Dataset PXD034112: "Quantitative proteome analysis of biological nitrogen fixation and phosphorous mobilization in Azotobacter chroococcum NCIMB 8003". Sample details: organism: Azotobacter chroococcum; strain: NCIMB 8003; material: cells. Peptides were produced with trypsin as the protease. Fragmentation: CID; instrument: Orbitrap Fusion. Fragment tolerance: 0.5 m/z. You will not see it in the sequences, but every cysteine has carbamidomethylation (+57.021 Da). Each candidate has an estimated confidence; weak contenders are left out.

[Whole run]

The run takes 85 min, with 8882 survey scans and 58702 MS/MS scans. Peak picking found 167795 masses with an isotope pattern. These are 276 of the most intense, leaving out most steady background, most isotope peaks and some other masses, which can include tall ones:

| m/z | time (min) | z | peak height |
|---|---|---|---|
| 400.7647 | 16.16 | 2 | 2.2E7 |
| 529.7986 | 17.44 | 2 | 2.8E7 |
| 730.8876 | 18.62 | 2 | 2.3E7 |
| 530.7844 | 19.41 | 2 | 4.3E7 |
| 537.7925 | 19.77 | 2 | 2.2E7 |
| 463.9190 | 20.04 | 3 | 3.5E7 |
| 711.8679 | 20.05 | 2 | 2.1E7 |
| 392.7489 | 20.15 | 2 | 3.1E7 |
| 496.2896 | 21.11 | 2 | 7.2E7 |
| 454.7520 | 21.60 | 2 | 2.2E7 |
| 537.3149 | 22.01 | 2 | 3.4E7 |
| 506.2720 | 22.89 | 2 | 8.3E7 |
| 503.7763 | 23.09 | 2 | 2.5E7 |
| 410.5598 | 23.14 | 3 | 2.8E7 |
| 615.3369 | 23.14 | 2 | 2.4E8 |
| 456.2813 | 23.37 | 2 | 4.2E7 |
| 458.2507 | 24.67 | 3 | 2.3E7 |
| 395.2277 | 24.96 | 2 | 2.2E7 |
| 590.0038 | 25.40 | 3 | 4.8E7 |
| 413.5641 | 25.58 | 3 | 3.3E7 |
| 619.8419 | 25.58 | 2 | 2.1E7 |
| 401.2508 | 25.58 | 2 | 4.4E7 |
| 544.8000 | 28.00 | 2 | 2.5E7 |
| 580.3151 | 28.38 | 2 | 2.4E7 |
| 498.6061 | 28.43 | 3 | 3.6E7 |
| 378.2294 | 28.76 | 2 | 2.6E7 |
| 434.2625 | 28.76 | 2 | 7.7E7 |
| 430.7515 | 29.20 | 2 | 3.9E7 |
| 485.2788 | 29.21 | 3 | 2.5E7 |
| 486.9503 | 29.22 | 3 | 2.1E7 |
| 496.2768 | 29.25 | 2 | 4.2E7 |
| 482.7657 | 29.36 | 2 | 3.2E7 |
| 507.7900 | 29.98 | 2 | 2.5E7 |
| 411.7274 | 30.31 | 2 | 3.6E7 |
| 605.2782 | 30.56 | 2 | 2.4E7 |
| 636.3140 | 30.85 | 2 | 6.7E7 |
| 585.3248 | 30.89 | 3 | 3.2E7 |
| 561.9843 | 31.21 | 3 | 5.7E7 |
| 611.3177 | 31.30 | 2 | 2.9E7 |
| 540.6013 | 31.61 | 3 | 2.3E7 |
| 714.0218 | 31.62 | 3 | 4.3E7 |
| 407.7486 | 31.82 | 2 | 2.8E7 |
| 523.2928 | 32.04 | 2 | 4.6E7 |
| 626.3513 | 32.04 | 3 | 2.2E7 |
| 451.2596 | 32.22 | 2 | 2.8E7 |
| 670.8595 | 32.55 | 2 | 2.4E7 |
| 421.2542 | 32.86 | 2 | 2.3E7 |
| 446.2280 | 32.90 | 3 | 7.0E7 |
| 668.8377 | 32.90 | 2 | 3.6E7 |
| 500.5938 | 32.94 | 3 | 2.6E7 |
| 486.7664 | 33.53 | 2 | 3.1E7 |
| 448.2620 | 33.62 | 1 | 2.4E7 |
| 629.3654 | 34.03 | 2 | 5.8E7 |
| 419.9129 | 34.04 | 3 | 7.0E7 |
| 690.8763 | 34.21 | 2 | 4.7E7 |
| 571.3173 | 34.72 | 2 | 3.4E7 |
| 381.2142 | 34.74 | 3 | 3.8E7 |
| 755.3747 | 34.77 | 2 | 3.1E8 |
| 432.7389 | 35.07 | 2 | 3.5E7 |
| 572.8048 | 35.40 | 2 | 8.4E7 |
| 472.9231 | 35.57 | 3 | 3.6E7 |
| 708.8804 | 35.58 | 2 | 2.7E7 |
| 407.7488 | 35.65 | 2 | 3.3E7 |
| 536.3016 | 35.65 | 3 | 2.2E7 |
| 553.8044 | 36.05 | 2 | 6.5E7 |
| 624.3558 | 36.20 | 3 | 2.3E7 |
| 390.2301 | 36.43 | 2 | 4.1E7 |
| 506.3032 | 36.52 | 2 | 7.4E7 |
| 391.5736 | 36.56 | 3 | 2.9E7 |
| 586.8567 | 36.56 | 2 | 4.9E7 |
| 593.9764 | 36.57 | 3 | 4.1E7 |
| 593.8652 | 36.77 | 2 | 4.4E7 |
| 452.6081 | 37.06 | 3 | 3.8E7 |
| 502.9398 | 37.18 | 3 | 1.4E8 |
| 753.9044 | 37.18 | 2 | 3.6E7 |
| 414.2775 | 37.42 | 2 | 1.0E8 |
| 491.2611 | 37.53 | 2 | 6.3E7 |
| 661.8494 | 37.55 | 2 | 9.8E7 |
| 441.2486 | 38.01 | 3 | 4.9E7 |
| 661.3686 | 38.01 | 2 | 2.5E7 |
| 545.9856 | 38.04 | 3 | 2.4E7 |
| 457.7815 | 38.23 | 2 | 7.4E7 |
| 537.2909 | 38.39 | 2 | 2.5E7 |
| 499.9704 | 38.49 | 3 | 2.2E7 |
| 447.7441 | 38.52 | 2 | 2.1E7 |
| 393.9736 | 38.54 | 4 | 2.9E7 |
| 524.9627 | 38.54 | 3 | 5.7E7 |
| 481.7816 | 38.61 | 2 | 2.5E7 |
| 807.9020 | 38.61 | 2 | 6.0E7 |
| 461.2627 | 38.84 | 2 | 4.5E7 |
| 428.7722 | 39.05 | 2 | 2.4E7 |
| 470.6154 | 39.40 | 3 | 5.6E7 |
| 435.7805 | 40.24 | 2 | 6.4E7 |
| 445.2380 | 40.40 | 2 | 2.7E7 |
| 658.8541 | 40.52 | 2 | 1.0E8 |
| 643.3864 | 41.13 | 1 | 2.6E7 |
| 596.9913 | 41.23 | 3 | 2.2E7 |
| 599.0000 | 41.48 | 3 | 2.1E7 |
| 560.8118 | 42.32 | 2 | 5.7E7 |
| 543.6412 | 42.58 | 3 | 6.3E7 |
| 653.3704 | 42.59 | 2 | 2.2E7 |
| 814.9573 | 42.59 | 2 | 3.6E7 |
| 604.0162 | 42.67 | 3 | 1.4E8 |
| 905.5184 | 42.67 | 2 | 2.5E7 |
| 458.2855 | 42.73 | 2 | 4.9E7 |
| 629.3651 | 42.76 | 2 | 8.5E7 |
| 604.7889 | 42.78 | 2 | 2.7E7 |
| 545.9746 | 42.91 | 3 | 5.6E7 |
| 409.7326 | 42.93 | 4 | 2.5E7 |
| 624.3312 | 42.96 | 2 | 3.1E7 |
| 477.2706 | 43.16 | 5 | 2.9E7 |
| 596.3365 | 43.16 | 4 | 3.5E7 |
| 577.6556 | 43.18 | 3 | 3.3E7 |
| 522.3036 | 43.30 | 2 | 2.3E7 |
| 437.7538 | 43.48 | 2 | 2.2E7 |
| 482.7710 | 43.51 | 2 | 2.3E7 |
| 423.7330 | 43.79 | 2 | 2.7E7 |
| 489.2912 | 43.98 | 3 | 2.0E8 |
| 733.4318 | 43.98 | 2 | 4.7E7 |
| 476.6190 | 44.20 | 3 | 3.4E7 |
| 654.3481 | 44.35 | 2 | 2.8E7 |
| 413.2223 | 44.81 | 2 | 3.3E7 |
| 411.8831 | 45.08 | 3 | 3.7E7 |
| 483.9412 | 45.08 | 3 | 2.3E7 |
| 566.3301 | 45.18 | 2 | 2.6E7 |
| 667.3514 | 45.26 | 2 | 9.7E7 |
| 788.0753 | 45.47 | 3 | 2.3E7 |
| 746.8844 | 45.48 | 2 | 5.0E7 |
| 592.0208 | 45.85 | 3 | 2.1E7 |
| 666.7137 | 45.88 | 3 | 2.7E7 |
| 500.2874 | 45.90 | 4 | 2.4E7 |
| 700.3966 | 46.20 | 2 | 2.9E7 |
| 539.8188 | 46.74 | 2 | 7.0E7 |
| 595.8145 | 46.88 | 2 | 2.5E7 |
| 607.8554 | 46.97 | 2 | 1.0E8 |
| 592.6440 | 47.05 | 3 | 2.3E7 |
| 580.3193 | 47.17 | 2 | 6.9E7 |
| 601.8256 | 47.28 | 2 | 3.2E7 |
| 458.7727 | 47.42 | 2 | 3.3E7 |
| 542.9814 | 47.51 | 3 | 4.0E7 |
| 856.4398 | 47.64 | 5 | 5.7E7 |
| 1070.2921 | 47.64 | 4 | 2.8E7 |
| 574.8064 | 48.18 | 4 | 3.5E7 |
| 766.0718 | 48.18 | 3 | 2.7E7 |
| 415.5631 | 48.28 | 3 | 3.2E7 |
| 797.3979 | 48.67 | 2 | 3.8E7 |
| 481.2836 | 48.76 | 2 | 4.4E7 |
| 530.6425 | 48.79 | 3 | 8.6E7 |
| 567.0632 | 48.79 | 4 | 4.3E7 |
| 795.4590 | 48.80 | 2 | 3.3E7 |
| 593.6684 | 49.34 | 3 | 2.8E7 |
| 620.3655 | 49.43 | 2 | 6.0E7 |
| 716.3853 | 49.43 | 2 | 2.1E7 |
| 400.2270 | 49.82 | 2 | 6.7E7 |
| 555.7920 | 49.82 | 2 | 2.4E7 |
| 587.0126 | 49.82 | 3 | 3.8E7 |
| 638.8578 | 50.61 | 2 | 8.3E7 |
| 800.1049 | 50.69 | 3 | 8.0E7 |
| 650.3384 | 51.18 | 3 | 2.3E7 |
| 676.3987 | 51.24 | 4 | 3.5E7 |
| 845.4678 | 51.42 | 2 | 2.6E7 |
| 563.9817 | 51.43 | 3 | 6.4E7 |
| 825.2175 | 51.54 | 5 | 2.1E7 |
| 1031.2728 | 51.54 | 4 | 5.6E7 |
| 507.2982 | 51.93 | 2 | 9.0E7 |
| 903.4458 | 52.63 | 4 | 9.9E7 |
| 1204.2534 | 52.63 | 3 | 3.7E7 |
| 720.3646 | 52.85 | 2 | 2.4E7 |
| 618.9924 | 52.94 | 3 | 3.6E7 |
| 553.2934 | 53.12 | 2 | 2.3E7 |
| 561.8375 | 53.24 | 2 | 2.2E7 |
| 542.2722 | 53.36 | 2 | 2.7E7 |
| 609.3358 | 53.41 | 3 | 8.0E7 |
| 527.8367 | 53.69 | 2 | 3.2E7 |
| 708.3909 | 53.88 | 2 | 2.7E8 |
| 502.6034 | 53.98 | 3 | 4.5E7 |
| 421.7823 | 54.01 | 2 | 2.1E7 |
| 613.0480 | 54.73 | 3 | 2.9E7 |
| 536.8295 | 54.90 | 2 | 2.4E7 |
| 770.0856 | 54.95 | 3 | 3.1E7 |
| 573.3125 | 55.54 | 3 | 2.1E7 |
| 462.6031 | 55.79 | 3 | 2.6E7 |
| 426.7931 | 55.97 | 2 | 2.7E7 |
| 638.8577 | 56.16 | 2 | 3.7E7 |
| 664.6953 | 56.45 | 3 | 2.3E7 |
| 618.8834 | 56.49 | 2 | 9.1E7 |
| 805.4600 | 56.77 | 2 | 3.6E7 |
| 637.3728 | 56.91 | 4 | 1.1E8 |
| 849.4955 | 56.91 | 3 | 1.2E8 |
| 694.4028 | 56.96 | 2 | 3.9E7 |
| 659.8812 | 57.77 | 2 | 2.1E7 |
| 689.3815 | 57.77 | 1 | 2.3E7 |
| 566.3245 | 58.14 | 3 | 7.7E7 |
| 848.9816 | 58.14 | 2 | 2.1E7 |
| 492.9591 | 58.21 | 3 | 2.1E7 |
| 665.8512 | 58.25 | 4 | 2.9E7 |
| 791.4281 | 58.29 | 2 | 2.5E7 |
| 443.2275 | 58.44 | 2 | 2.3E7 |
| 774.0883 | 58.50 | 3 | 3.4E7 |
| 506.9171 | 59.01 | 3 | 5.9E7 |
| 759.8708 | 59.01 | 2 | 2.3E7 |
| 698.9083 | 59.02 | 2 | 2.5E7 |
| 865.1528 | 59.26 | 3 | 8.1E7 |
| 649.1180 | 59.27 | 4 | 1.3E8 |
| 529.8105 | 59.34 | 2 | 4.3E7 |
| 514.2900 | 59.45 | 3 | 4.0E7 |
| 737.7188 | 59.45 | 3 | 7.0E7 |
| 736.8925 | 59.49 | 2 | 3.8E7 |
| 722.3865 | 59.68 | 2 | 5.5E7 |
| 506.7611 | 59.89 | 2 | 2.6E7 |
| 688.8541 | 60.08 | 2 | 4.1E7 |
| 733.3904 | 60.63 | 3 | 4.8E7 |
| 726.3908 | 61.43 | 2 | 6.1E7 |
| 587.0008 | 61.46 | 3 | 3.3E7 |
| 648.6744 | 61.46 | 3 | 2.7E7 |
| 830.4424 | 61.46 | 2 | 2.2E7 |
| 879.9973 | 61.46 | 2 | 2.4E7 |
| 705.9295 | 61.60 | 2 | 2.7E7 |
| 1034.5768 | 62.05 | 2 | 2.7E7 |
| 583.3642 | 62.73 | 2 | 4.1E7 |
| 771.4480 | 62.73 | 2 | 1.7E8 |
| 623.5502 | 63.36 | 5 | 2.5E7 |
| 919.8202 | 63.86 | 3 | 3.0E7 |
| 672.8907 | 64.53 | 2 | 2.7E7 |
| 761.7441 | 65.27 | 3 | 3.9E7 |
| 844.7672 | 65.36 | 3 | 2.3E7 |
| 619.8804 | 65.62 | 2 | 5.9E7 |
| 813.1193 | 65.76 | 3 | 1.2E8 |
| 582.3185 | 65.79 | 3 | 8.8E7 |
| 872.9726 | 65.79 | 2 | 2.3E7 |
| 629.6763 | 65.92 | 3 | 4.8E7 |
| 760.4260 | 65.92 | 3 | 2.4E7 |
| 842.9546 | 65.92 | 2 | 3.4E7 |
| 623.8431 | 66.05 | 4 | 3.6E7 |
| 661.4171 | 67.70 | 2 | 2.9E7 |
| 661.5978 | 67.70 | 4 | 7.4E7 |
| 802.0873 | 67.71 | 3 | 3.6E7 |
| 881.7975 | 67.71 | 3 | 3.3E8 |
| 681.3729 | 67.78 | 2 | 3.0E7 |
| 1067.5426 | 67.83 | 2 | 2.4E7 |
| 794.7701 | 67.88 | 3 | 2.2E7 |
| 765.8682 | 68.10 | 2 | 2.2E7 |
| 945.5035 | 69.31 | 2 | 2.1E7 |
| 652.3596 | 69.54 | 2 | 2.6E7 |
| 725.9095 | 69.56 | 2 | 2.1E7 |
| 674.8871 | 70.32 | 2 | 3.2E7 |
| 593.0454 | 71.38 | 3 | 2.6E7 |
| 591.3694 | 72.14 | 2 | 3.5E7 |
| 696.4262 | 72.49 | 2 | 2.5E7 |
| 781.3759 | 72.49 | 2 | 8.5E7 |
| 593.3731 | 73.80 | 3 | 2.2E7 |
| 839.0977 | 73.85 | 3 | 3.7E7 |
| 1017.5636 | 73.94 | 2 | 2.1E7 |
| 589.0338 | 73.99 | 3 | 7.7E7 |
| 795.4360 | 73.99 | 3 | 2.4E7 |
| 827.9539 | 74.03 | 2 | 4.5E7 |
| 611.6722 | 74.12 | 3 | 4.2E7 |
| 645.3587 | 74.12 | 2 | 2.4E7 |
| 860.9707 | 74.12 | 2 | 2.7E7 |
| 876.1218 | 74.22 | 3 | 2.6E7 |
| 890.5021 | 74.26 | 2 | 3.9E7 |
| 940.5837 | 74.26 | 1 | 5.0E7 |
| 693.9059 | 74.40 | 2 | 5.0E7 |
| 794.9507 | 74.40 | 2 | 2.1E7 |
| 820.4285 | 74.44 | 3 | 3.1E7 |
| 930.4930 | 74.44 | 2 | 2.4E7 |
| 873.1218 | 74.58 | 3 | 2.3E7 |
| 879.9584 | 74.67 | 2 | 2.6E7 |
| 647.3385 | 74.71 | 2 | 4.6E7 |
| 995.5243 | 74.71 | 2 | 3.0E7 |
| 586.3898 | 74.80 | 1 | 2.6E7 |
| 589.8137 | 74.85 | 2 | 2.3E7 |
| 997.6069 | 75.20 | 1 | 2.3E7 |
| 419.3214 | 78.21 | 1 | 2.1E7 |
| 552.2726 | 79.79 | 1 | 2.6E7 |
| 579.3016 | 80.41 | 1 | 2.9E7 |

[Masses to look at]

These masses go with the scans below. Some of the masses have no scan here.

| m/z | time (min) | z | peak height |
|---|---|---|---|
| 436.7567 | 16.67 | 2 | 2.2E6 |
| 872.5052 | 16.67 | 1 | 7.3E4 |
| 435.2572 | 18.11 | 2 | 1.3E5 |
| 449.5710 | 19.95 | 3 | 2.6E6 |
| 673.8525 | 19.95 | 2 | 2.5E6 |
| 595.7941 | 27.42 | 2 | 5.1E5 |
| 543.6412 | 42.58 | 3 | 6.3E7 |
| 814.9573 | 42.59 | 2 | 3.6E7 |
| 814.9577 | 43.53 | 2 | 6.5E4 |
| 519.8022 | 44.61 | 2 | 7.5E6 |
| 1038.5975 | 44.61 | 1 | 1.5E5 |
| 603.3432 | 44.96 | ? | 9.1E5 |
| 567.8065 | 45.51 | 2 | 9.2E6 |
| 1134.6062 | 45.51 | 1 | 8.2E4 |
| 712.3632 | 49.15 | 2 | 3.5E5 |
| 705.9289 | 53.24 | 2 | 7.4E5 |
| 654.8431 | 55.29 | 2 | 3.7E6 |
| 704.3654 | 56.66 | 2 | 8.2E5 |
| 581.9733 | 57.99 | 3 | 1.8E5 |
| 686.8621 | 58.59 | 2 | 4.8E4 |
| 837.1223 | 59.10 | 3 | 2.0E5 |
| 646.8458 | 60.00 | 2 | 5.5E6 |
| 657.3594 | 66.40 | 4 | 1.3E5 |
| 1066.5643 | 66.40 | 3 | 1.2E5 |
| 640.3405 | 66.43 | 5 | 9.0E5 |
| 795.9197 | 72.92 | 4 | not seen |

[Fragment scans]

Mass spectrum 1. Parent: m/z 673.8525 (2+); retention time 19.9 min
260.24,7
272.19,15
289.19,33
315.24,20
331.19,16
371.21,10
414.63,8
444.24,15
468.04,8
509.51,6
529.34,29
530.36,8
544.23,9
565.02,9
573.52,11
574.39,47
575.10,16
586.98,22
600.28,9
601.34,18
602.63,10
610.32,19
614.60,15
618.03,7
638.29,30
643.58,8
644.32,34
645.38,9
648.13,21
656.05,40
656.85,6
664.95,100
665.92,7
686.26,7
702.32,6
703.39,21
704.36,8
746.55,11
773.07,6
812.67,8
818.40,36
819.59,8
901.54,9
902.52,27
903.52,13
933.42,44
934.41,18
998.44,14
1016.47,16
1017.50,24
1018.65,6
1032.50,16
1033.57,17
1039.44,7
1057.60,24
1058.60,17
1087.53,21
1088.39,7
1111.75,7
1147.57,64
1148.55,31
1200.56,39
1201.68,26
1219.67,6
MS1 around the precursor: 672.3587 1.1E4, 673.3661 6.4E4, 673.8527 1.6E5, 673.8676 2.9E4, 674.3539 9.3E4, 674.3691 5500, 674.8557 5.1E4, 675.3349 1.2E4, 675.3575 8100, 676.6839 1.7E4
Potential peptides:
1. AKDVDDEKDAIK	confident
What each peak is:
m/z 260.24: y2
m/z 331.19: y3
m/z 574.39: y5
m/z 703.39: y6
m/z 818.40: y7
m/z 933.42: y8
m/z 1032.50: y9
m/z 1147.57: y10
m/z 638.29: y11(2+)
m/z 315.24: b3
m/z 529.34: b5
m/z 644.32: b6
m/z 901.54: b8
m/z 1016.47: b9
m/z 1087.53: b10
m/z 544.23: b10(2+)
m/z 1200.56: b11
m/z 686.26: y6-NH3
m/z 998.44: b9-H2O
m/z 664.95: prec-H2O(2+)
m/z 530.36: b5 iso1
m/z 645.38: b6 iso1
m/z 704.36: y6 iso1
m/z 819.59: y7 iso1
m/z 934.41: y8 iso1
m/z 1088.39: b10 iso1
m/z 1148.55: y10 iso1
m/z 1201.68: b11 iso1

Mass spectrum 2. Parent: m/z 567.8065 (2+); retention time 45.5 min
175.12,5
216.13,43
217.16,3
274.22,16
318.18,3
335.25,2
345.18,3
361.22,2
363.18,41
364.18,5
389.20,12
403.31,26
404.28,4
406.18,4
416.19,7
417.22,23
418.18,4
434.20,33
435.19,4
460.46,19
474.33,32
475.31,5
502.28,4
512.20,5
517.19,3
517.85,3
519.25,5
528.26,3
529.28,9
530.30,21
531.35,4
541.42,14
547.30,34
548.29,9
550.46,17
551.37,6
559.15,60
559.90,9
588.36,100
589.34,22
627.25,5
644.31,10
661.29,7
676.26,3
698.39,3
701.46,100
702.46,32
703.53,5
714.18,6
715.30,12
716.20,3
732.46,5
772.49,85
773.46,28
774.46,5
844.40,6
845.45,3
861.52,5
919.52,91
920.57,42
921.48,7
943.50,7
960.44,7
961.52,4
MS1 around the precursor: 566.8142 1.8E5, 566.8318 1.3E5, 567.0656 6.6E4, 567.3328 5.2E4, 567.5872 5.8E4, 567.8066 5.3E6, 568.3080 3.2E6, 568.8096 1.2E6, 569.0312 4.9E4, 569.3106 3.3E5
Potential peptides:
1. TNFALNAEVR	confident
What each peak is:
m/z 175.12: y1
m/z 274.22: y2
m/z 403.31: y3
m/z 474.33: y4
m/z 588.36: y5
m/z 701.46: y6
m/z 772.49: y7
m/z 919.52: y8
m/z 460.46: y8(2+)
m/z 216.13: b2
m/z 363.18: b3
m/z 434.20: b4
m/z 547.30: b5
m/z 661.29: b6
m/z 732.46: b7
m/z 861.52: b8
m/z 960.44: b9
m/z 345.18: b3-H2O
m/z 416.19: b4-H2O
m/z 417.22: b4-NH3
m/z 529.28: b5-H2O
m/z 530.30: b5-NH3
m/z 644.31: b6-NH3
m/z 715.30: b7-NH3
m/z 844.40: b8-NH3
m/z 943.50: b9-NH3
m/z 335.25: a3
m/z 406.18: a4
m/z 559.15: prec-H2O(2+)
m/z 364.18: b3 iso1
m/z 404.28: y3 iso1
m/z 418.18: b4-NH3 iso1
m/z 435.19: b4 iso1
m/z 475.31: y4 iso1
m/z 531.35: b5-NH3 iso1
m/z 548.29: b5 iso1
m/z 589.34: y5 iso1
m/z 702.46: y6 iso1
m/z 716.20: b7-NH3 iso1
m/z 773.46: y7 iso1
m/z 845.45: b8-NH3 iso1
m/z 920.57: y8 iso1
m/z 961.52: b9 iso1

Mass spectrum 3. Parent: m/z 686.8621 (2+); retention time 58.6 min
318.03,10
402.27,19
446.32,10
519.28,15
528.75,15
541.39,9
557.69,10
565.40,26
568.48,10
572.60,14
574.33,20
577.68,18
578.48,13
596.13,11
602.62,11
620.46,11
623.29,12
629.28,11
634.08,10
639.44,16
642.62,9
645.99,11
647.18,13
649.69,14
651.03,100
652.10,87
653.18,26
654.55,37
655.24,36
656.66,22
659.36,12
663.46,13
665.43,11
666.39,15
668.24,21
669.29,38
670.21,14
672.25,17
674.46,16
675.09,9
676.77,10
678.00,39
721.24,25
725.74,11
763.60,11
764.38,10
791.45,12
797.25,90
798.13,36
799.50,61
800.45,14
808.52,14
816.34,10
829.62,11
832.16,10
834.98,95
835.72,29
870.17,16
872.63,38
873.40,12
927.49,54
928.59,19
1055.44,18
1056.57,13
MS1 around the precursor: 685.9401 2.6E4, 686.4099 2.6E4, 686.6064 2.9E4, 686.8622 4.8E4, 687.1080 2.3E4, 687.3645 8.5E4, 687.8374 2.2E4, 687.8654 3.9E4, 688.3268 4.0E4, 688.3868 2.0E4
Potential peptides:
1. AFVQQFSYNLR	confident
What each peak is:
m/z 402.27: y3
m/z 565.40: y4
m/z 799.50: y6
m/z 927.49: y7
m/z 1055.44: y8
m/z 446.32: b4
m/z 574.33: b5
m/z 721.24: b6
m/z 808.52: b7
m/z 791.45: b7-NH3
m/z 678.00: prec-H2O(2+)
m/z 800.45: y6 iso1
m/z 928.59: y7 iso1
m/z 1056.57: y8 iso1

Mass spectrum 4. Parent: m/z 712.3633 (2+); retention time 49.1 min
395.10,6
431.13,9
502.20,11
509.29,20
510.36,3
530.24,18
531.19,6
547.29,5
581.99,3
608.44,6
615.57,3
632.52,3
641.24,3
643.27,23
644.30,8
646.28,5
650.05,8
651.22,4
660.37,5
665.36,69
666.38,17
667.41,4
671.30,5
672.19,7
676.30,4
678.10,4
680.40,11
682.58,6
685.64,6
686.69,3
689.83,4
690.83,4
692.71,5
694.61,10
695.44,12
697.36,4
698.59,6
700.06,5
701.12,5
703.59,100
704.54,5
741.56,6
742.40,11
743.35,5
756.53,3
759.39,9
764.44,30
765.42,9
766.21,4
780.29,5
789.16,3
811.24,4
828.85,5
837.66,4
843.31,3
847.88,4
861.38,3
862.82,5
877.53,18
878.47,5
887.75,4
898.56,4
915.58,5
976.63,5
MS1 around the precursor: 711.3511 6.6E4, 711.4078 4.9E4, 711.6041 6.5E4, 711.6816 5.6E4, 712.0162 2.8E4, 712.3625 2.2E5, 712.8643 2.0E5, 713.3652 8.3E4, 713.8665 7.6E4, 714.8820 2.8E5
Potential peptides:
1. QGDM(ox)VLVGVNYGR	confident
What each peak is:
m/z 509.29: y4
m/z 608.44: y5
m/z 665.36: y6
m/z 764.44: y7
m/z 877.53: y8
m/z 976.63: y9
m/z 547.29: b5
m/z 660.37: b6
m/z 759.39: b7
m/z 915.58: b9
m/z 431.13: b4-NH3
m/z 530.24: b5-NH3
m/z 643.27: b6-NH3
m/z 742.40: b7-NH3
m/z 703.59: prec-H2O(2+)
m/z 510.36: y4 iso1
m/z 531.19: b5-NH3 iso1
m/z 644.30: b6-NH3 iso1
m/z 666.38: y6 iso1
m/z 743.35: b7-NH3 iso1
m/z 765.42: y7 iso1
m/z 878.47: y8 iso1

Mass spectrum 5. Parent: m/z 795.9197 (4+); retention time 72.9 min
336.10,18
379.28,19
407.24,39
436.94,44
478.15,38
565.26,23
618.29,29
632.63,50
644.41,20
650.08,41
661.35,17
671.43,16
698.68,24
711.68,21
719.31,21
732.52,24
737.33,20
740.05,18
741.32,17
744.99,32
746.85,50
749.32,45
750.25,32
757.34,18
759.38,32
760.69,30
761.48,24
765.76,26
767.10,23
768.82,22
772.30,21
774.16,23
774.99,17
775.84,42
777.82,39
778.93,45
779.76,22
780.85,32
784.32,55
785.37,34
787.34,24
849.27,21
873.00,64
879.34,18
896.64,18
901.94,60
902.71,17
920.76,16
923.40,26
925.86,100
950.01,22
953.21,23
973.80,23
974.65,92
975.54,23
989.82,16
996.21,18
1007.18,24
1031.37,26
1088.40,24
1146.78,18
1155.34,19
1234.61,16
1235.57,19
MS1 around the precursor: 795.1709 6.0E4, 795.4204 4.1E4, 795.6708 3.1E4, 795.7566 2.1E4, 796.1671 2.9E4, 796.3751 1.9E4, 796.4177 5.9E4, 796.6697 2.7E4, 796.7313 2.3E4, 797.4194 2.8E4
Potential peptides:
1. (pyro)-QSHAASATAAKINPQDDLDYLDIPAFLRR	tentative
2. (pyro)-QSHAASATAAKLNPQDDLDYLDIPAFLRR	tentative
The I/L forms fit the peaks equally well.
What each peak is (first sequence):
m/z 759.38: y6
m/z 436.94: y7(2+)
m/z 632.63: y10(2+)
m/z 650.08: y16(3+)
m/z 1031.37: y17(2+)
m/z 849.27: y22(3+)
m/z 873.00: y23(3+)
m/z 336.10: b3
m/z 407.24: b4
m/z 478.15: b5
m/z 565.26: b6
m/z 737.33: b8
m/z 879.34: b10
m/z 1234.61: b13
m/z 1155.34: b22(2+)
m/z 644.41: y5-H2O
m/z 719.31: b8-H2O
m/z 618.29: b7-H2O or b13(2+)
m/z 901.94: b18(2+) or y24(3+)
m/z 925.86: y15(2+) or y25(3+)

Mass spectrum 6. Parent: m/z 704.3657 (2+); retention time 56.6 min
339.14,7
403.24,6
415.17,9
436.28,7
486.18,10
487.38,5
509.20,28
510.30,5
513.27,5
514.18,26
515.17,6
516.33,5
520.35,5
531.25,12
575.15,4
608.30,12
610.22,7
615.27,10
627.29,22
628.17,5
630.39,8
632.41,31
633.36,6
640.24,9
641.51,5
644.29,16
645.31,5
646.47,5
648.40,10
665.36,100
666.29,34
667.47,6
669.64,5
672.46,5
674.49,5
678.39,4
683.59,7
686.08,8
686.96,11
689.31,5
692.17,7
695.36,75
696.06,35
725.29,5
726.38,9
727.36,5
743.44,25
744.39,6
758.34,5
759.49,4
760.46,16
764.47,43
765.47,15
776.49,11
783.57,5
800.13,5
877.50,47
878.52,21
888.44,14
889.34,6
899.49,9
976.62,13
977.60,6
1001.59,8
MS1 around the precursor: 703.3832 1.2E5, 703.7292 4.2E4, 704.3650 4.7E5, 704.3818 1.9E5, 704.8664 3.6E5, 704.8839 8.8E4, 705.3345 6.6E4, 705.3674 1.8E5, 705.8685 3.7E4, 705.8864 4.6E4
Relative to scan 4, the neutral mass is about 16.00 Da lighter. The peaks in common include scan 4's y4, y5, y6, y7, y8 and y9. Shifted by that mass: that scan's b5 to 531.25, b6 to 644.29, b7 to 743.44, b9 to 899.49.
Potential peptides:
1. QGDMVLVGVNYGR	confident
What each peak is:
m/z 509.20: y4
m/z 608.30: y5
m/z 665.36: y6
m/z 764.47: y7
m/z 877.50: y8
m/z 976.62: y9
m/z 531.25: b5
m/z 644.29: b6
m/z 743.44: b7
m/z 899.49: b9
m/z 648.40: y6-NH3
m/z 415.17: b4-NH3
m/z 513.27: b5-H2O
m/z 514.18: b5-NH3
m/z 627.29: b6-NH3
m/z 725.29: b7-H2O
m/z 726.38: b7-NH3
m/z 695.36: prec-H2O(2+)
m/z 510.30: y4 iso1
m/z 515.17: b5-NH3 iso1
m/z 628.17: b6-NH3 iso1
m/z 645.31: b6 iso1
m/z 666.29: y6 iso1
m/z 727.36: b7-NH3 iso1
m/z 744.39: b7 iso1
m/z 765.47: y7 iso1
m/z 878.52: y8 iso1
m/z 977.60: y9 iso1

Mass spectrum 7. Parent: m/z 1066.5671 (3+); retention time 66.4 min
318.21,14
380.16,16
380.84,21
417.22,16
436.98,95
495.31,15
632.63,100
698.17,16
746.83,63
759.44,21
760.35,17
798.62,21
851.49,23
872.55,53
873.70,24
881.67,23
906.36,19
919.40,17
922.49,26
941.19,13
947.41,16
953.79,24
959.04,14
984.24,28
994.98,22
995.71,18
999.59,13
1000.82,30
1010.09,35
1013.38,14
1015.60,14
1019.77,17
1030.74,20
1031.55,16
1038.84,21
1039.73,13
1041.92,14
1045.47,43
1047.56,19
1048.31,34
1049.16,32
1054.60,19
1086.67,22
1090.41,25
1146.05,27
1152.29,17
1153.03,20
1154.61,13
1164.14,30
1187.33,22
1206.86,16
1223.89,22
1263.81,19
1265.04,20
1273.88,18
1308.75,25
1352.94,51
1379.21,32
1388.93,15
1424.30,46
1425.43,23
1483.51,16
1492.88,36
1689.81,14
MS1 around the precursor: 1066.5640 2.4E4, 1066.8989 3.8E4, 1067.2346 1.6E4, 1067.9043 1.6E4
Potential peptides:
1. QSHAASATAAKINPQDDLDYLDIPAFLRR	tentative
2. QSHAASATAAKLNPQDDLDYLDIPAFLRR	tentative
The I/L forms fit the peaks equally well.
What each peak is (first sequence):
m/z 759.44: y6
m/z 872.55: y7
m/z 436.98: y7(2+)
m/z 1263.81: y10
m/z 632.63: y10(2+)
m/z 746.83: y12(2+)
m/z 1187.33: y20(2+)
m/z 1308.75: y23(2+)
m/z 994.98: y27(3+)
m/z 495.31: b5
m/z 959.04: b19-H2O(2+)
m/z 1154.61: b22-H2O(2+)
m/z 873.70: y7 iso1

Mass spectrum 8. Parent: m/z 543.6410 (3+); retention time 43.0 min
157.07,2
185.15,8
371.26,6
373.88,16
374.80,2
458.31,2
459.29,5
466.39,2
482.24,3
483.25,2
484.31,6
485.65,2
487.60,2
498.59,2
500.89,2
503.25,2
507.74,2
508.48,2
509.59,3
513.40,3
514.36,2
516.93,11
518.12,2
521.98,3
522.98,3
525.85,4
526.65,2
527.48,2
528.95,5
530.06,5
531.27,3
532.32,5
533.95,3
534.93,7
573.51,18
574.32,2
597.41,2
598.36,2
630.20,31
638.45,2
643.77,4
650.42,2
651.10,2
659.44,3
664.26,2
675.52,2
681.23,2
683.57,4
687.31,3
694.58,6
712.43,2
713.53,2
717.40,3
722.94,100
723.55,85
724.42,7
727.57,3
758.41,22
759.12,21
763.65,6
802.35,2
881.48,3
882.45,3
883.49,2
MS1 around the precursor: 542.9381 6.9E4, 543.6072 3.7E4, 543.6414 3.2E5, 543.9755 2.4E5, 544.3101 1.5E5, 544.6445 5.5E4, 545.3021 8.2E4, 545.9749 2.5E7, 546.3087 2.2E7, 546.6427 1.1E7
Potential peptides:
1. LAGELLDASEGKGAAVK	confident
What each peak is:
m/z 459.29: y10(2+)
m/z 516.93: y11(2+)
m/z 722.94: y15(2+)
m/z 758.41: y16(2+)
m/z 185.15: b2
m/z 484.31: b5
m/z 528.95: b11(2+)
m/z 157.07: a2
m/z 573.51: y6 or y12(2+)
m/z 630.20: y13(2+) or y7

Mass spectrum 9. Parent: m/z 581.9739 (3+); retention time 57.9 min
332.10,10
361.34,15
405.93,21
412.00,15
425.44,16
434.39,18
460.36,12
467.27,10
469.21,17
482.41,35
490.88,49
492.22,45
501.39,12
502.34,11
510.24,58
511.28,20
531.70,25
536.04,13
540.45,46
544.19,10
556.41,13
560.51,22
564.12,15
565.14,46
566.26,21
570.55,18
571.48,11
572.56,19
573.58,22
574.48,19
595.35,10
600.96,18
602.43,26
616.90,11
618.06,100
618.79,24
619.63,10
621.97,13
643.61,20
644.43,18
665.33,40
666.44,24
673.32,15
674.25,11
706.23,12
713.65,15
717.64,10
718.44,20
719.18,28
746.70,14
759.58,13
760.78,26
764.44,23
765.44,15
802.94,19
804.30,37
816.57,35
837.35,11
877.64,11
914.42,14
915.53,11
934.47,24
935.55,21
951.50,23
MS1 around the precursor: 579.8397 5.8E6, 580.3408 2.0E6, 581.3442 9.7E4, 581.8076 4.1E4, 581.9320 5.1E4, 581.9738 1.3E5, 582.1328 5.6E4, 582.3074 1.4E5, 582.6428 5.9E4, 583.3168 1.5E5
Potential peptides:
1. HSGLDYHGLVYLVDR	confident
What each peak is:
m/z 665.33: y5
m/z 764.44: y6
m/z 877.64: y7
m/z 934.47: y8
m/z 618.06: y10(2+)
m/z 804.30: y14(2+)
m/z 510.24: b5
m/z 673.32: b6
m/z 405.93: b7(2+)
m/z 434.39: b8(2+)
m/z 490.88: b9(2+)
m/z 540.45: b10(2+)
m/z 621.97: b11(2+)
m/z 492.22: b5-H2O
m/z 511.28: b5 iso1
m/z 765.44: y6 iso1

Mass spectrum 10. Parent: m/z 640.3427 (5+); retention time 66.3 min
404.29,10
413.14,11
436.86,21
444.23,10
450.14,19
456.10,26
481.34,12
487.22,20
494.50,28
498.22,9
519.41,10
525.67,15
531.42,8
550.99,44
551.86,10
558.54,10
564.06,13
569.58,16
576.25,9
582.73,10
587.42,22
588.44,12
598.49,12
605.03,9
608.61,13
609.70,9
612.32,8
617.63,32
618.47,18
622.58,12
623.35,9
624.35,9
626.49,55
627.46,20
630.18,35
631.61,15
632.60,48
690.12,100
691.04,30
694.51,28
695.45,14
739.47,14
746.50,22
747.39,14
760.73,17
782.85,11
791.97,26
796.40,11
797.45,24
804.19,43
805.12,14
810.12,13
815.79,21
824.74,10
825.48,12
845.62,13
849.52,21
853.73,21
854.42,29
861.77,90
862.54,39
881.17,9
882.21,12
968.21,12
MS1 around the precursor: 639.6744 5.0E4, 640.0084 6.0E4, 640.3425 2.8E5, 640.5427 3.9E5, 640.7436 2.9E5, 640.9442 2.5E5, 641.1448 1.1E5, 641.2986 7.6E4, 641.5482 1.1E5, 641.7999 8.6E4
Potential peptides:
1. QSHAASATAAKINPQDDLDYLDIPAFLRR	tentative
2. QSHAASATAAKLNPQDDLDYLDIPAFLRR	tentative
The I/L forms fit the peaks equally well.
What each peak is (first sequence):
m/z 444.23: y3
m/z 550.99: y9(2+)
m/z 632.60: y10(2+)
m/z 690.12: y11(2+)
m/z 804.19: y13(2+)
m/z 861.77: y14(2+)
m/z 617.63: y15(3+)
m/z 825.48: b9
m/z 626.49: b13(2+)
m/z 796.40: b16(2+)
m/z 968.21: b19(2+)

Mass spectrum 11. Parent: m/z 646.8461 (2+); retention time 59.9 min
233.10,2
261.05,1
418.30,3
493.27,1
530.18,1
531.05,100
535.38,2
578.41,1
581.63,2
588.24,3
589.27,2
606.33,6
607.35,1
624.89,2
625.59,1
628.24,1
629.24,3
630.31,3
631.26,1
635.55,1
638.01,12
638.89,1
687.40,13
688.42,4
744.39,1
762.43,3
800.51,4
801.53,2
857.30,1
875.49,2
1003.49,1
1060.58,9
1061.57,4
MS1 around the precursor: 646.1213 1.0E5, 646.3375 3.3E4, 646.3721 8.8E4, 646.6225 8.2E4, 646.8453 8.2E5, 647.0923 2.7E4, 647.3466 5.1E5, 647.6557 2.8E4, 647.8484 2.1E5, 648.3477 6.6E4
Potential peptides:
1. MTPYLGVLQDR	confident
What each peak is:
m/z 418.30: y3
m/z 630.31: y5
m/z 687.40: y6
m/z 800.51: y7
m/z 1060.58: y9
m/z 531.05: y9(2+)
m/z 581.63: y10(2+)
m/z 233.10: b2
m/z 493.27: b4
m/z 606.33: b5
m/z 762.43: b7
m/z 875.49: b8
m/z 588.24: b5-H2O
m/z 744.39: b7-H2O
m/z 638.01: prec-H2O(2+)
m/z 607.35: b5 iso1
m/z 631.26: y5 iso1
m/z 688.42: y6 iso1
m/z 801.53: y7 iso1
m/z 1061.57: y9 iso1

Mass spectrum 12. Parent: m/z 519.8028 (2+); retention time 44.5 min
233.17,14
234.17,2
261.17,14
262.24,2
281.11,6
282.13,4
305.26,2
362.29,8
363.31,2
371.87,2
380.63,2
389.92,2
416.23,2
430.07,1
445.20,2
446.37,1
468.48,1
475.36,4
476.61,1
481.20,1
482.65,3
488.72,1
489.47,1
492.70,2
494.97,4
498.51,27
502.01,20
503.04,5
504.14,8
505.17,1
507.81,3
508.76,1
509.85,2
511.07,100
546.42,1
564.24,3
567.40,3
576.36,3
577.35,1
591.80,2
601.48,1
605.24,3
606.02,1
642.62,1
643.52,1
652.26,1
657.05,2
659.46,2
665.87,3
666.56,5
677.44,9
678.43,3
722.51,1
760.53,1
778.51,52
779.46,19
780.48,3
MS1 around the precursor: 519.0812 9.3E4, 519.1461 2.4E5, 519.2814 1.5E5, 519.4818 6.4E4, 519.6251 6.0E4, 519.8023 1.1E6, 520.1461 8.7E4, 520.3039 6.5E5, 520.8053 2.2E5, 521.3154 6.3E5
Potential peptides:
1. FLTTTLGTGK	confident
What each peak is:
m/z 475.36: y5
m/z 576.36: y6
m/z 778.51: y8
m/z 389.92: y8(2+)
m/z 261.17: b2
m/z 564.24: b5
m/z 233.17: a2
m/z 677.44: y7 or b6
m/z 511.07: prec-H2O(2+)
m/z 577.35: y6 iso1
m/z 779.46: y8 iso1

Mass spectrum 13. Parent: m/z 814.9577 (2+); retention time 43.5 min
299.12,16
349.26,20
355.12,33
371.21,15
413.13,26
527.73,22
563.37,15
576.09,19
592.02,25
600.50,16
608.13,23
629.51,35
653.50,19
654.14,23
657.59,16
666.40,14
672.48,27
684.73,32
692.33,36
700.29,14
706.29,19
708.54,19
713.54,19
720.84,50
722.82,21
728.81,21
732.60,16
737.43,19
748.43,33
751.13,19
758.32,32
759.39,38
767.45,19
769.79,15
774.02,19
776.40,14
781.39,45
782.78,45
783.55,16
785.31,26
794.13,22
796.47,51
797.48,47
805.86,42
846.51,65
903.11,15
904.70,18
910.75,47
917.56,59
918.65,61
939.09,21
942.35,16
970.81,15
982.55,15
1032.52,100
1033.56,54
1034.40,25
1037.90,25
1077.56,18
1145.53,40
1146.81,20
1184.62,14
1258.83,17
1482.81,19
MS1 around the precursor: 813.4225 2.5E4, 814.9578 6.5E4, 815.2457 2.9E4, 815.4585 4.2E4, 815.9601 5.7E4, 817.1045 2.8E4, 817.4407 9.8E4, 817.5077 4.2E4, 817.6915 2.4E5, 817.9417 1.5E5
Potential peptides:
1. LAGELLDASEGKGAAVK	confident
What each peak is:
m/z 759.39: y8
m/z 846.51: y9
m/z 917.56: y10
m/z 1032.52: y11
m/z 1145.53: y12
m/z 1258.83: y13
m/z 722.82: y15(2+)
m/z 758.32: y16(2+)
m/z 371.21: b4
m/z 1184.62: b12
m/z 692.33: b15(2+)
m/z 1482.81: b16
m/z 299.12: y3-H2O
m/z 805.86: prec-H2O(2+)
m/z 1033.56: y11 iso1

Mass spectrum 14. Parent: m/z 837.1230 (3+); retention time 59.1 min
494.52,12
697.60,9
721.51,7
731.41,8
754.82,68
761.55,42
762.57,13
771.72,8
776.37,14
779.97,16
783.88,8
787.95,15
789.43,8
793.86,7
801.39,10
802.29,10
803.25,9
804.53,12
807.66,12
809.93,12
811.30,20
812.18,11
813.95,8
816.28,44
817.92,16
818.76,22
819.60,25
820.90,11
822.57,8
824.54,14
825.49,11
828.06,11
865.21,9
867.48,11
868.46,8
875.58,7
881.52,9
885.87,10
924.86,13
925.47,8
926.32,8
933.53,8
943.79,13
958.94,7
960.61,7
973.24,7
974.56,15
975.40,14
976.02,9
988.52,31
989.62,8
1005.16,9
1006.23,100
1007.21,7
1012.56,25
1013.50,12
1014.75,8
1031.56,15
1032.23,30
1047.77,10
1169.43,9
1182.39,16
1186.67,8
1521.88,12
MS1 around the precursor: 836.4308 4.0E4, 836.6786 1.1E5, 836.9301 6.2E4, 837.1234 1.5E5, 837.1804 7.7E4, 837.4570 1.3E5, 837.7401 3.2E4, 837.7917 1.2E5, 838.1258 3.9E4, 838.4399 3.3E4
Potential peptides:
1. TAFKNVDVIPAGNGIMHQINLEK	fairly confident
What each peak is:
m/z 881.52: y7
m/z 1012.56: y8
m/z 1521.88: y14
m/z 761.55: y14(2+)
m/z 817.92: y15(2+)
m/z 867.48: y16(2+)
m/z 924.86: y17(2+)
m/z 974.56: y18(2+)
m/z 1031.56: y19(2+)
m/z 1169.43: y21(2+)
m/z 779.97: y21(3+)
m/z 776.37: b7
m/z 875.58: b8
m/z 988.52: b9
m/z 960.61: a9
m/z 1182.39: b22(2+) or y10
m/z 989.62: b9 iso1
m/z 1013.50: y8 iso1

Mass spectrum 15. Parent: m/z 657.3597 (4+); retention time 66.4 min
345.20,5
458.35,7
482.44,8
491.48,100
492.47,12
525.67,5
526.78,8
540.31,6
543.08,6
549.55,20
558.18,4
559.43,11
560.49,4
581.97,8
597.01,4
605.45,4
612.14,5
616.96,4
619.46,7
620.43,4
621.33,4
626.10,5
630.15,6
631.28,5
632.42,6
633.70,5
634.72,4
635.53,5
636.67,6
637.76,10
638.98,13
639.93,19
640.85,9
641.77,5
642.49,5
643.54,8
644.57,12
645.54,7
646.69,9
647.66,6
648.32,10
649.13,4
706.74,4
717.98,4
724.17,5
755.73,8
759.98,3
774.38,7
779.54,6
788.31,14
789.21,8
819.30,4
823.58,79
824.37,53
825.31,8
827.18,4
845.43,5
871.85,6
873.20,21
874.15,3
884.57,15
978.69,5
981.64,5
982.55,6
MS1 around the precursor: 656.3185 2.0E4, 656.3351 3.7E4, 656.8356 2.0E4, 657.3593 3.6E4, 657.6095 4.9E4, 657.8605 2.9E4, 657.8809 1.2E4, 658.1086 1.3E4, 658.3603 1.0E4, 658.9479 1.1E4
Potential peptides:
1. IGM(ox)RPEDAKVWFGAAPPDLTLVAR	fairly confident
What each peak is:
m/z 345.20: y3
m/z 458.35: y4
m/z 559.43: y5
m/z 884.57: y8
m/z 981.64: y9
m/z 491.48: y9(2+)
m/z 788.31: b14(2+)
m/z 823.58: b15(2+)
m/z 549.55: b15(3+)
m/z 560.49: y5 iso1

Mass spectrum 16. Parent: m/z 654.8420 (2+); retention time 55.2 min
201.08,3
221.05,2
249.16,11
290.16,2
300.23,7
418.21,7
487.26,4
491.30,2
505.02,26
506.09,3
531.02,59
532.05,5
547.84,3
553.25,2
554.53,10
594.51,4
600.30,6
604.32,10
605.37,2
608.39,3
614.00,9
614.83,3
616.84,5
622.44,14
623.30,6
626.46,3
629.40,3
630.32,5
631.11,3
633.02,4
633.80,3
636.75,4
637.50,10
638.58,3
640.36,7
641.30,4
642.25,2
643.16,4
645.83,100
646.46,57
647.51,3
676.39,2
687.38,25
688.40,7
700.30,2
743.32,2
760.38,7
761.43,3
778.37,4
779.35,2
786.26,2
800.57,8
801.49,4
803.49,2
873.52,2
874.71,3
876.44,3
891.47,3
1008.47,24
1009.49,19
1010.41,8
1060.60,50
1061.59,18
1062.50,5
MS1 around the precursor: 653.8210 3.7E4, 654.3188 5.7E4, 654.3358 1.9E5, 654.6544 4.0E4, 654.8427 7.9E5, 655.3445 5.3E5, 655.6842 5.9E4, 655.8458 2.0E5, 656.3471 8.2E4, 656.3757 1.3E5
Relative to scan 11, this peptide measures about 15.99 Da heavier. The peaks in common include scan 11's y3, y5, y6, y7, y9 and y9(2+). Shifted by that mass: scan 11's b2 to 249.16, b5 to 622.44, b7 to 778.37, b8 to 891.47.
Potential peptides:
1. M(ox)TPYLGVLQDR	confident
What each peak is:
m/z 290.16: y2
m/z 418.21: y3
m/z 630.32: y5
m/z 687.38: y6
m/z 800.57: y7
m/z 1060.60: y9
m/z 531.02: y9(2+)
m/z 249.16: b2
m/z 622.44: b5
m/z 778.37: b7
m/z 891.47: b8
m/z 491.30: b4-H2O
m/z 604.32: b5-H2O
m/z 760.38: b7-H2O
m/z 873.52: b8-H2O
m/z 221.05: a2
m/z 645.83: prec-H2O(2+)
m/z 605.37: b5-H2O iso1
m/z 623.30: b5 iso1
m/z 688.40: y6 iso1
m/z 761.43: b7-H2O iso1
m/z 779.35: b7 iso1
m/z 801.49: y7 iso1
m/z 1061.59: y9 iso1

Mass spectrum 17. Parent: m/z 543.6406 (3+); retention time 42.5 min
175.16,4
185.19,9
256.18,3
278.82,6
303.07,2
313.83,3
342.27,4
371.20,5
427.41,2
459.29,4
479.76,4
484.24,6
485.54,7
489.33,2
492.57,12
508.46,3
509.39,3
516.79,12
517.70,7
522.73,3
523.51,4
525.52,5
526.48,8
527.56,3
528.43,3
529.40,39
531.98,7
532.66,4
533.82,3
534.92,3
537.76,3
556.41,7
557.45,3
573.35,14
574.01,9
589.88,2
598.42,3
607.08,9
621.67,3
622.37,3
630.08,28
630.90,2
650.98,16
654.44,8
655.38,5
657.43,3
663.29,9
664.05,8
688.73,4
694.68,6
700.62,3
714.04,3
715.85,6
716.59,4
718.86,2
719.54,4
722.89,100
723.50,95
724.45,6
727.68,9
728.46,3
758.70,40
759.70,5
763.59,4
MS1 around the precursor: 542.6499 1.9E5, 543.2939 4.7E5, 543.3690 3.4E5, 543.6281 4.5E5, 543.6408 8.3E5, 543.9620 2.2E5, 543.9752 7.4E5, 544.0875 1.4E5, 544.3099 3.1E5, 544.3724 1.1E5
Same precursor as scan 8. Recurring here: that scan's b2, b5, y11(2+), y15(2+) and y16(2+).
Potential peptides:
1. LAGELLDASEGKGAAVK	confident
What each peak is:
m/z 516.79: y11(2+)
m/z 630.08: y13(2+)
m/z 722.89: y15(2+)
m/z 758.70: y16(2+)
m/z 185.19: b2
m/z 484.24: b5
m/z 573.35: y6 or y12(2+)

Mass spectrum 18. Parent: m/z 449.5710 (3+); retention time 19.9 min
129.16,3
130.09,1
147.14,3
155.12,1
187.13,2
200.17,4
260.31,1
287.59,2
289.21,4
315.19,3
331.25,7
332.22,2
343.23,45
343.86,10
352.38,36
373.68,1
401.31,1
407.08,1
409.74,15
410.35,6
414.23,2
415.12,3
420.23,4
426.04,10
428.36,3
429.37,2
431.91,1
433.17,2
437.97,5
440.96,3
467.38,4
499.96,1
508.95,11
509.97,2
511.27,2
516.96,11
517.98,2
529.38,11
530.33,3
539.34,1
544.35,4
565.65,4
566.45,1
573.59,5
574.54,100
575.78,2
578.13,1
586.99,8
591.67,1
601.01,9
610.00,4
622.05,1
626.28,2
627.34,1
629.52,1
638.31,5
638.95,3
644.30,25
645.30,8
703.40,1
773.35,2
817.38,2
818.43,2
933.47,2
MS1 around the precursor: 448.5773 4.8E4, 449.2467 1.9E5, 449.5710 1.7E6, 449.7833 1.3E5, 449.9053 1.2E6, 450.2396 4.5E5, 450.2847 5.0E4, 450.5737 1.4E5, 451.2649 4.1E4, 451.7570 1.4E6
Same neutral mass as scan 1, in a different charge state and at about the same time. Recurring here: scan 1's b5, b6, b10(2+), y3, y6, y7, y8 and y11(2+).
Potential peptides:
1. AKDVDDEKDAIK	confident
What each peak is:
m/z 147.14: y1
m/z 331.25: y3
m/z 703.40: y6
m/z 352.38: y6(2+)
m/z 818.43: y7
m/z 409.74: y7(2+)
m/z 933.47: y8
m/z 467.38: y8(2+)
m/z 516.96: y9(2+)
m/z 574.54: y10(2+)
m/z 638.31: y11(2+)
m/z 426.04: y11(3+)
m/z 200.17: b2
m/z 315.19: b3
m/z 414.23: b4
m/z 529.38: b5
m/z 644.30: b6
m/z 773.35: b7
m/z 508.95: b9(2+)
m/z 544.35: b10(2+)
m/z 601.01: b11(2+)
m/z 129.16: y1-H2O
m/z 428.36: y4-H2O
m/z 343.23: y6-H2O(2+)
m/z 511.27: b5-H2O
m/z 626.28: b6-H2O
m/z 530.33: b5 iso1
m/z 645.30: b6 iso1

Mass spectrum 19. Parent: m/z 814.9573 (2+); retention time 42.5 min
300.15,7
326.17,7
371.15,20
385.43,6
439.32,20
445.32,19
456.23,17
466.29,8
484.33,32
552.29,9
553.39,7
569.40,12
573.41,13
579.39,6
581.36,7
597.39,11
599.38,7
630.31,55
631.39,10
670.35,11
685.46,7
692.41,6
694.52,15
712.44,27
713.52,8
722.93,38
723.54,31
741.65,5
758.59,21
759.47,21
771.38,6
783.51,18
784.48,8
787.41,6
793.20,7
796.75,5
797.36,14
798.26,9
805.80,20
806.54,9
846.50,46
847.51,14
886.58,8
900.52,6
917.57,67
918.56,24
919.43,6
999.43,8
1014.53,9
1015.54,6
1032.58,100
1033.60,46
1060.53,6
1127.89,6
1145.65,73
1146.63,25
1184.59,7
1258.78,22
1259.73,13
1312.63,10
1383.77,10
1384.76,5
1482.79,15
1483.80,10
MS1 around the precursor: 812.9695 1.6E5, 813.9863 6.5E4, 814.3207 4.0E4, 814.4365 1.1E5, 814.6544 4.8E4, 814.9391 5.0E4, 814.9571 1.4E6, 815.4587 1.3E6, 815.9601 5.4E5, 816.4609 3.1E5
The same neutral mass as scan 17, in a different charge state and at about the same time. Recurring here: scan 17's b5, y15(2+) and y16(2+).
Potential peptides:
1. LAGELLDASEGKGAAVK	confident
What each peak is:
m/z 445.32: y5
m/z 573.41: y6
m/z 630.31: y7
m/z 759.47: y8
m/z 846.50: y9
m/z 917.57: y10
m/z 1032.58: y11
m/z 1145.65: y12
m/z 1258.78: y13
m/z 722.93: y15(2+)
m/z 758.59: y16(2+)
m/z 371.15: b4
m/z 484.33: b5
m/z 597.39: b6
m/z 712.44: b7
m/z 783.51: b8
m/z 999.43: b10
m/z 1184.59: b12
m/z 1312.63: b14
m/z 1383.77: b15
m/z 692.41: b15(2+)
m/z 1482.79: b16
m/z 300.15: y3-NH3
m/z 900.52: y10-NH3
m/z 1014.53: y11-H2O
m/z 685.46: y14-H2O(2+)
m/z 466.29: b5-H2O
m/z 579.39: b6-H2O
m/z 456.23: a5
m/z 569.40: a6
m/z 694.52: y14(2+) or b7-H2O
m/z 805.80: prec-H2O(2+)
m/z 631.39: y7 iso1
m/z 713.52: b7 iso1
m/z 784.48: b8 iso1
m/z 847.51: y9 iso1
m/z 918.56: y10 iso1
m/z 1033.60: y11 iso1
m/z 1146.63: y12 iso1
m/z 1259.73: y13 iso1
m/z 1384.76: b15 iso1
m/z 1483.80: b16 iso1

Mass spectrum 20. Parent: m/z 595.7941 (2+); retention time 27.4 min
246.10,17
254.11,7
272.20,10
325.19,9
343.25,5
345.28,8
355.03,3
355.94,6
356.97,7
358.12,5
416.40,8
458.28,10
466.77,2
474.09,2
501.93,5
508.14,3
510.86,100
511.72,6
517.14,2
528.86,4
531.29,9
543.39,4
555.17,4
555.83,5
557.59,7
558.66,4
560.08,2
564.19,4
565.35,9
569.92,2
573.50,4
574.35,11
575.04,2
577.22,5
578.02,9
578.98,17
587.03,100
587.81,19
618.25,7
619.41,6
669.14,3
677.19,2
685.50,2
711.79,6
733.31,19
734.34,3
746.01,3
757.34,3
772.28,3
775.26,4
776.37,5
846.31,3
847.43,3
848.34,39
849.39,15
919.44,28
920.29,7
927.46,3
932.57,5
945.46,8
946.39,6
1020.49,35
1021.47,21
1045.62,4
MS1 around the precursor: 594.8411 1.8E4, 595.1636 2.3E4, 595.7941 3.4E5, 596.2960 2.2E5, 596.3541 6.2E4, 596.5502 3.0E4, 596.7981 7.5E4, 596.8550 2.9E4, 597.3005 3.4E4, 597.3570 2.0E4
Potential peptides:
1. AVTADDSDAVAR	confident
What each peak is:
m/z 246.10: y2
m/z 345.28: y3
m/z 416.40: y4
m/z 531.29: y5
m/z 733.31: y7
m/z 848.34: y8
m/z 919.44: y9
m/z 1020.49: y10
m/z 510.86: y10(2+)
m/z 272.20: b3
m/z 343.25: b4
m/z 458.28: b5
m/z 775.26: b8
m/z 846.31: b9
m/z 945.46: b10
m/z 254.11: b3-H2O
m/z 325.19: b4-H2O
m/z 757.34: b8-H2O
m/z 927.46: b10-H2O
m/z 587.03: prec-H2O(2+)
m/z 734.34: y7 iso1
m/z 849.39: y8 iso1
m/z 920.29: y9 iso1
m/z 946.39: b10 iso1
m/z 1021.47: y10 iso1

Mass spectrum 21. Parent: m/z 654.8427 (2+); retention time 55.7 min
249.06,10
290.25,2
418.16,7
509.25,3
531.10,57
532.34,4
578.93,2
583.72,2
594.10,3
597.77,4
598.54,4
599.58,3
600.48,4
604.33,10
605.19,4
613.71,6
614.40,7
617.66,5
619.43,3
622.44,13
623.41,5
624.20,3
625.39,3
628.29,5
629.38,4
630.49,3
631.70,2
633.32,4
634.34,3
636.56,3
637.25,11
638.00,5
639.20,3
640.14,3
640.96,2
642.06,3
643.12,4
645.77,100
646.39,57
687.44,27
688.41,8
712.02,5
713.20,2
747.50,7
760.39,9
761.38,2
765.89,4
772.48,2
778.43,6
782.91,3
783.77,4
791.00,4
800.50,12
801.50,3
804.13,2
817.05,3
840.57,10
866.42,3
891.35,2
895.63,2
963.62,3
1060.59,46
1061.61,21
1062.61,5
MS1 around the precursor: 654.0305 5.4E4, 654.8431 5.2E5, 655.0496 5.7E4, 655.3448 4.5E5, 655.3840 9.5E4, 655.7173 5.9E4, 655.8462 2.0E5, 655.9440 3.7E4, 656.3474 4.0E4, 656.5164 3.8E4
The same precursor as scan 16. Shared peaks include scan 16's b5, b7, y2, y3, y6, y7, y9 and y9(2+).
Potential peptides:
1. M(ox)TPYLGVLQDR	confident
What each peak is:
m/z 290.25: y2
m/z 418.16: y3
m/z 687.44: y6
m/z 800.50: y7
m/z 963.62: y8
m/z 1060.59: y9
m/z 531.10: y9(2+)
m/z 249.06: b2
m/z 509.25: b4
m/z 622.44: b5
m/z 778.43: b7
m/z 604.33: b5-H2O
m/z 760.39: b7-H2O
m/z 645.77: prec-H2O(2+)
m/z 605.19: b5-H2O iso1
m/z 623.41: b5 iso1
m/z 688.41: y6 iso1
m/z 761.38: b7-H2O iso1
m/z 801.50: y7 iso1
m/z 1061.61: y9 iso1

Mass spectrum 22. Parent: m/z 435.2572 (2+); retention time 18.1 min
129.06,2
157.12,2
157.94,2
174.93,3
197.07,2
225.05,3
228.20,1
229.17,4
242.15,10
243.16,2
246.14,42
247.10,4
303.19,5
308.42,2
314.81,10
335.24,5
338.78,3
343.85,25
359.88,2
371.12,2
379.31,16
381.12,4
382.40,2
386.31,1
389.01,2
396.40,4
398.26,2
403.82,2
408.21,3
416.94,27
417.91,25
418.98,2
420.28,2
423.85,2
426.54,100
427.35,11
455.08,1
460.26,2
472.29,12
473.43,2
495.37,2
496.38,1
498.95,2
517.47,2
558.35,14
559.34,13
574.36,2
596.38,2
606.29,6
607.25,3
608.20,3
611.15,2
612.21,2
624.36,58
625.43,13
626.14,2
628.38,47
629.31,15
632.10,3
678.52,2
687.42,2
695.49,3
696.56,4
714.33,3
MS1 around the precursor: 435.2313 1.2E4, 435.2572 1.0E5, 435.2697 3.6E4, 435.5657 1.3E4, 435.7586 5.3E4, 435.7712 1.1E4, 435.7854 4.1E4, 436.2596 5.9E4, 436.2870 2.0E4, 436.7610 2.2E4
Potential peptides:
1. QLRPEAR	fairly confident
What each peak is:
m/z 246.14: y2
m/z 472.29: y4
m/z 628.38: y5
m/z 314.81: y5(2+)
m/z 242.15: b2
m/z 398.26: b3
m/z 495.37: b4
m/z 624.36: b5
m/z 695.49: b6
m/z 157.12: y1-H2O
m/z 229.17: y2-NH3
m/z 225.05: b2-NH3
m/z 606.29: b5-H2O
m/z 426.54: prec-H2O(2+)
m/z 473.43: y4 iso1
m/z 625.43: b5 iso1
m/z 629.31: y5 iso1

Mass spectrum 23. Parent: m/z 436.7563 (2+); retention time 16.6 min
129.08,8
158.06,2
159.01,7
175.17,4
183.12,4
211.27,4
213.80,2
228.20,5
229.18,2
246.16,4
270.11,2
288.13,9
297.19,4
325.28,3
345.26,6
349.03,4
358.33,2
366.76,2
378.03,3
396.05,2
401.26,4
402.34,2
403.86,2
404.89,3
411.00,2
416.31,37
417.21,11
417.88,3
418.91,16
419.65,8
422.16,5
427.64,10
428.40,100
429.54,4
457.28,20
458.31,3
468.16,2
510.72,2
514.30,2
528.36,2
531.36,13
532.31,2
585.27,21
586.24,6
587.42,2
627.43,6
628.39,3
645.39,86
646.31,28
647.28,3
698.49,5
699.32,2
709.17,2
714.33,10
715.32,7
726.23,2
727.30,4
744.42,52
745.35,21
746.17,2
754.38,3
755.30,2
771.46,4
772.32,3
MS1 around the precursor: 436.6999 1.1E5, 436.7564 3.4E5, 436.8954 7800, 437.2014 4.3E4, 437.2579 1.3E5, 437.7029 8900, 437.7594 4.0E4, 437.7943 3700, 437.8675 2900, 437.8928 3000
Potential peptides:
1. KVNDAVAR	confident
What each peak is:
m/z 175.17: y1
m/z 246.16: y2
m/z 345.26: y3
m/z 416.31: y4
m/z 531.36: y5
m/z 645.39: y6
m/z 744.42: y7
m/z 457.28: b4
m/z 528.36: b5
m/z 698.49: b7
m/z 211.27: b2-NH3
m/z 325.28: b3-NH3
m/z 427.64: prec-H2O(2+)
m/z 417.21: y4 iso1
m/z 458.31: b4 iso1
m/z 532.31: y5 iso1
m/z 646.31: y6 iso1
m/z 699.32: b7 iso1
m/z 745.35: y7 iso1

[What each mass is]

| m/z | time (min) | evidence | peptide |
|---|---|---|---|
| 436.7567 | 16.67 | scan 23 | KVNDAVAR |
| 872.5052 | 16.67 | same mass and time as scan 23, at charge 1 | KVNDAVAR |
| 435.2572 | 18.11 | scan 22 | QLRPEAR |
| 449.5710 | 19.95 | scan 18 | AKDVDDEKDAIK |
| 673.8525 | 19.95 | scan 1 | AKDVDDEKDAIK |
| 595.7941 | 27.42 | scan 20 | AVTADDSDAVAR |
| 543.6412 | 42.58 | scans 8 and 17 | LAGELLDASEGKGAAVK |
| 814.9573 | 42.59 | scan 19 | LAGELLDASEGKGAAVK |
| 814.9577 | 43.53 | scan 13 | LAGELLDASEGKGAAVK |
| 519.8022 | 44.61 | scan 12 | FLTTTLGTGK |
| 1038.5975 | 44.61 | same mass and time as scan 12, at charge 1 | FLTTTLGTGK |
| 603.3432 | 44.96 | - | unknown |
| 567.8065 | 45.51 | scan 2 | TNFALNAEVR |
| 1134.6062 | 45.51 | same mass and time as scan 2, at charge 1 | TNFALNAEVR |
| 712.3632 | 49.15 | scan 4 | QGDM(ox)VLVGVNYGR |
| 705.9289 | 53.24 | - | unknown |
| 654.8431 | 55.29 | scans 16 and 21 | M(ox)TPYLGVLQDR |
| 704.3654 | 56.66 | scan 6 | QGDMVLVGVNYGR |
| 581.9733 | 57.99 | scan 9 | HSGLDYHGLVYLVDR |
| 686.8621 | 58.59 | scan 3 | AFVQQFSYNLR |
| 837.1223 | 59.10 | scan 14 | TAFKNVDVIPAGNGIMHQINLEK |
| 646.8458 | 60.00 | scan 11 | MTPYLGVLQDR |
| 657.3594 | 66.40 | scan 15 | IGM(ox)RPEDAKVWFGAAPPDLTLVAR |
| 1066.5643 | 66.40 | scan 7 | QSHAASATAAKINPQDDLDYLDIPAFLRR (I or L uncertain) |
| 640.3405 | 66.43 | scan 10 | QSHAASATAAKINPQDDLDYLDIPAFLRR (I or L uncertain) |
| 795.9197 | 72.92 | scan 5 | (pyro)-QSHAASATAAKINPQDDLDYLDIPAFLRR (I or L uncertain) |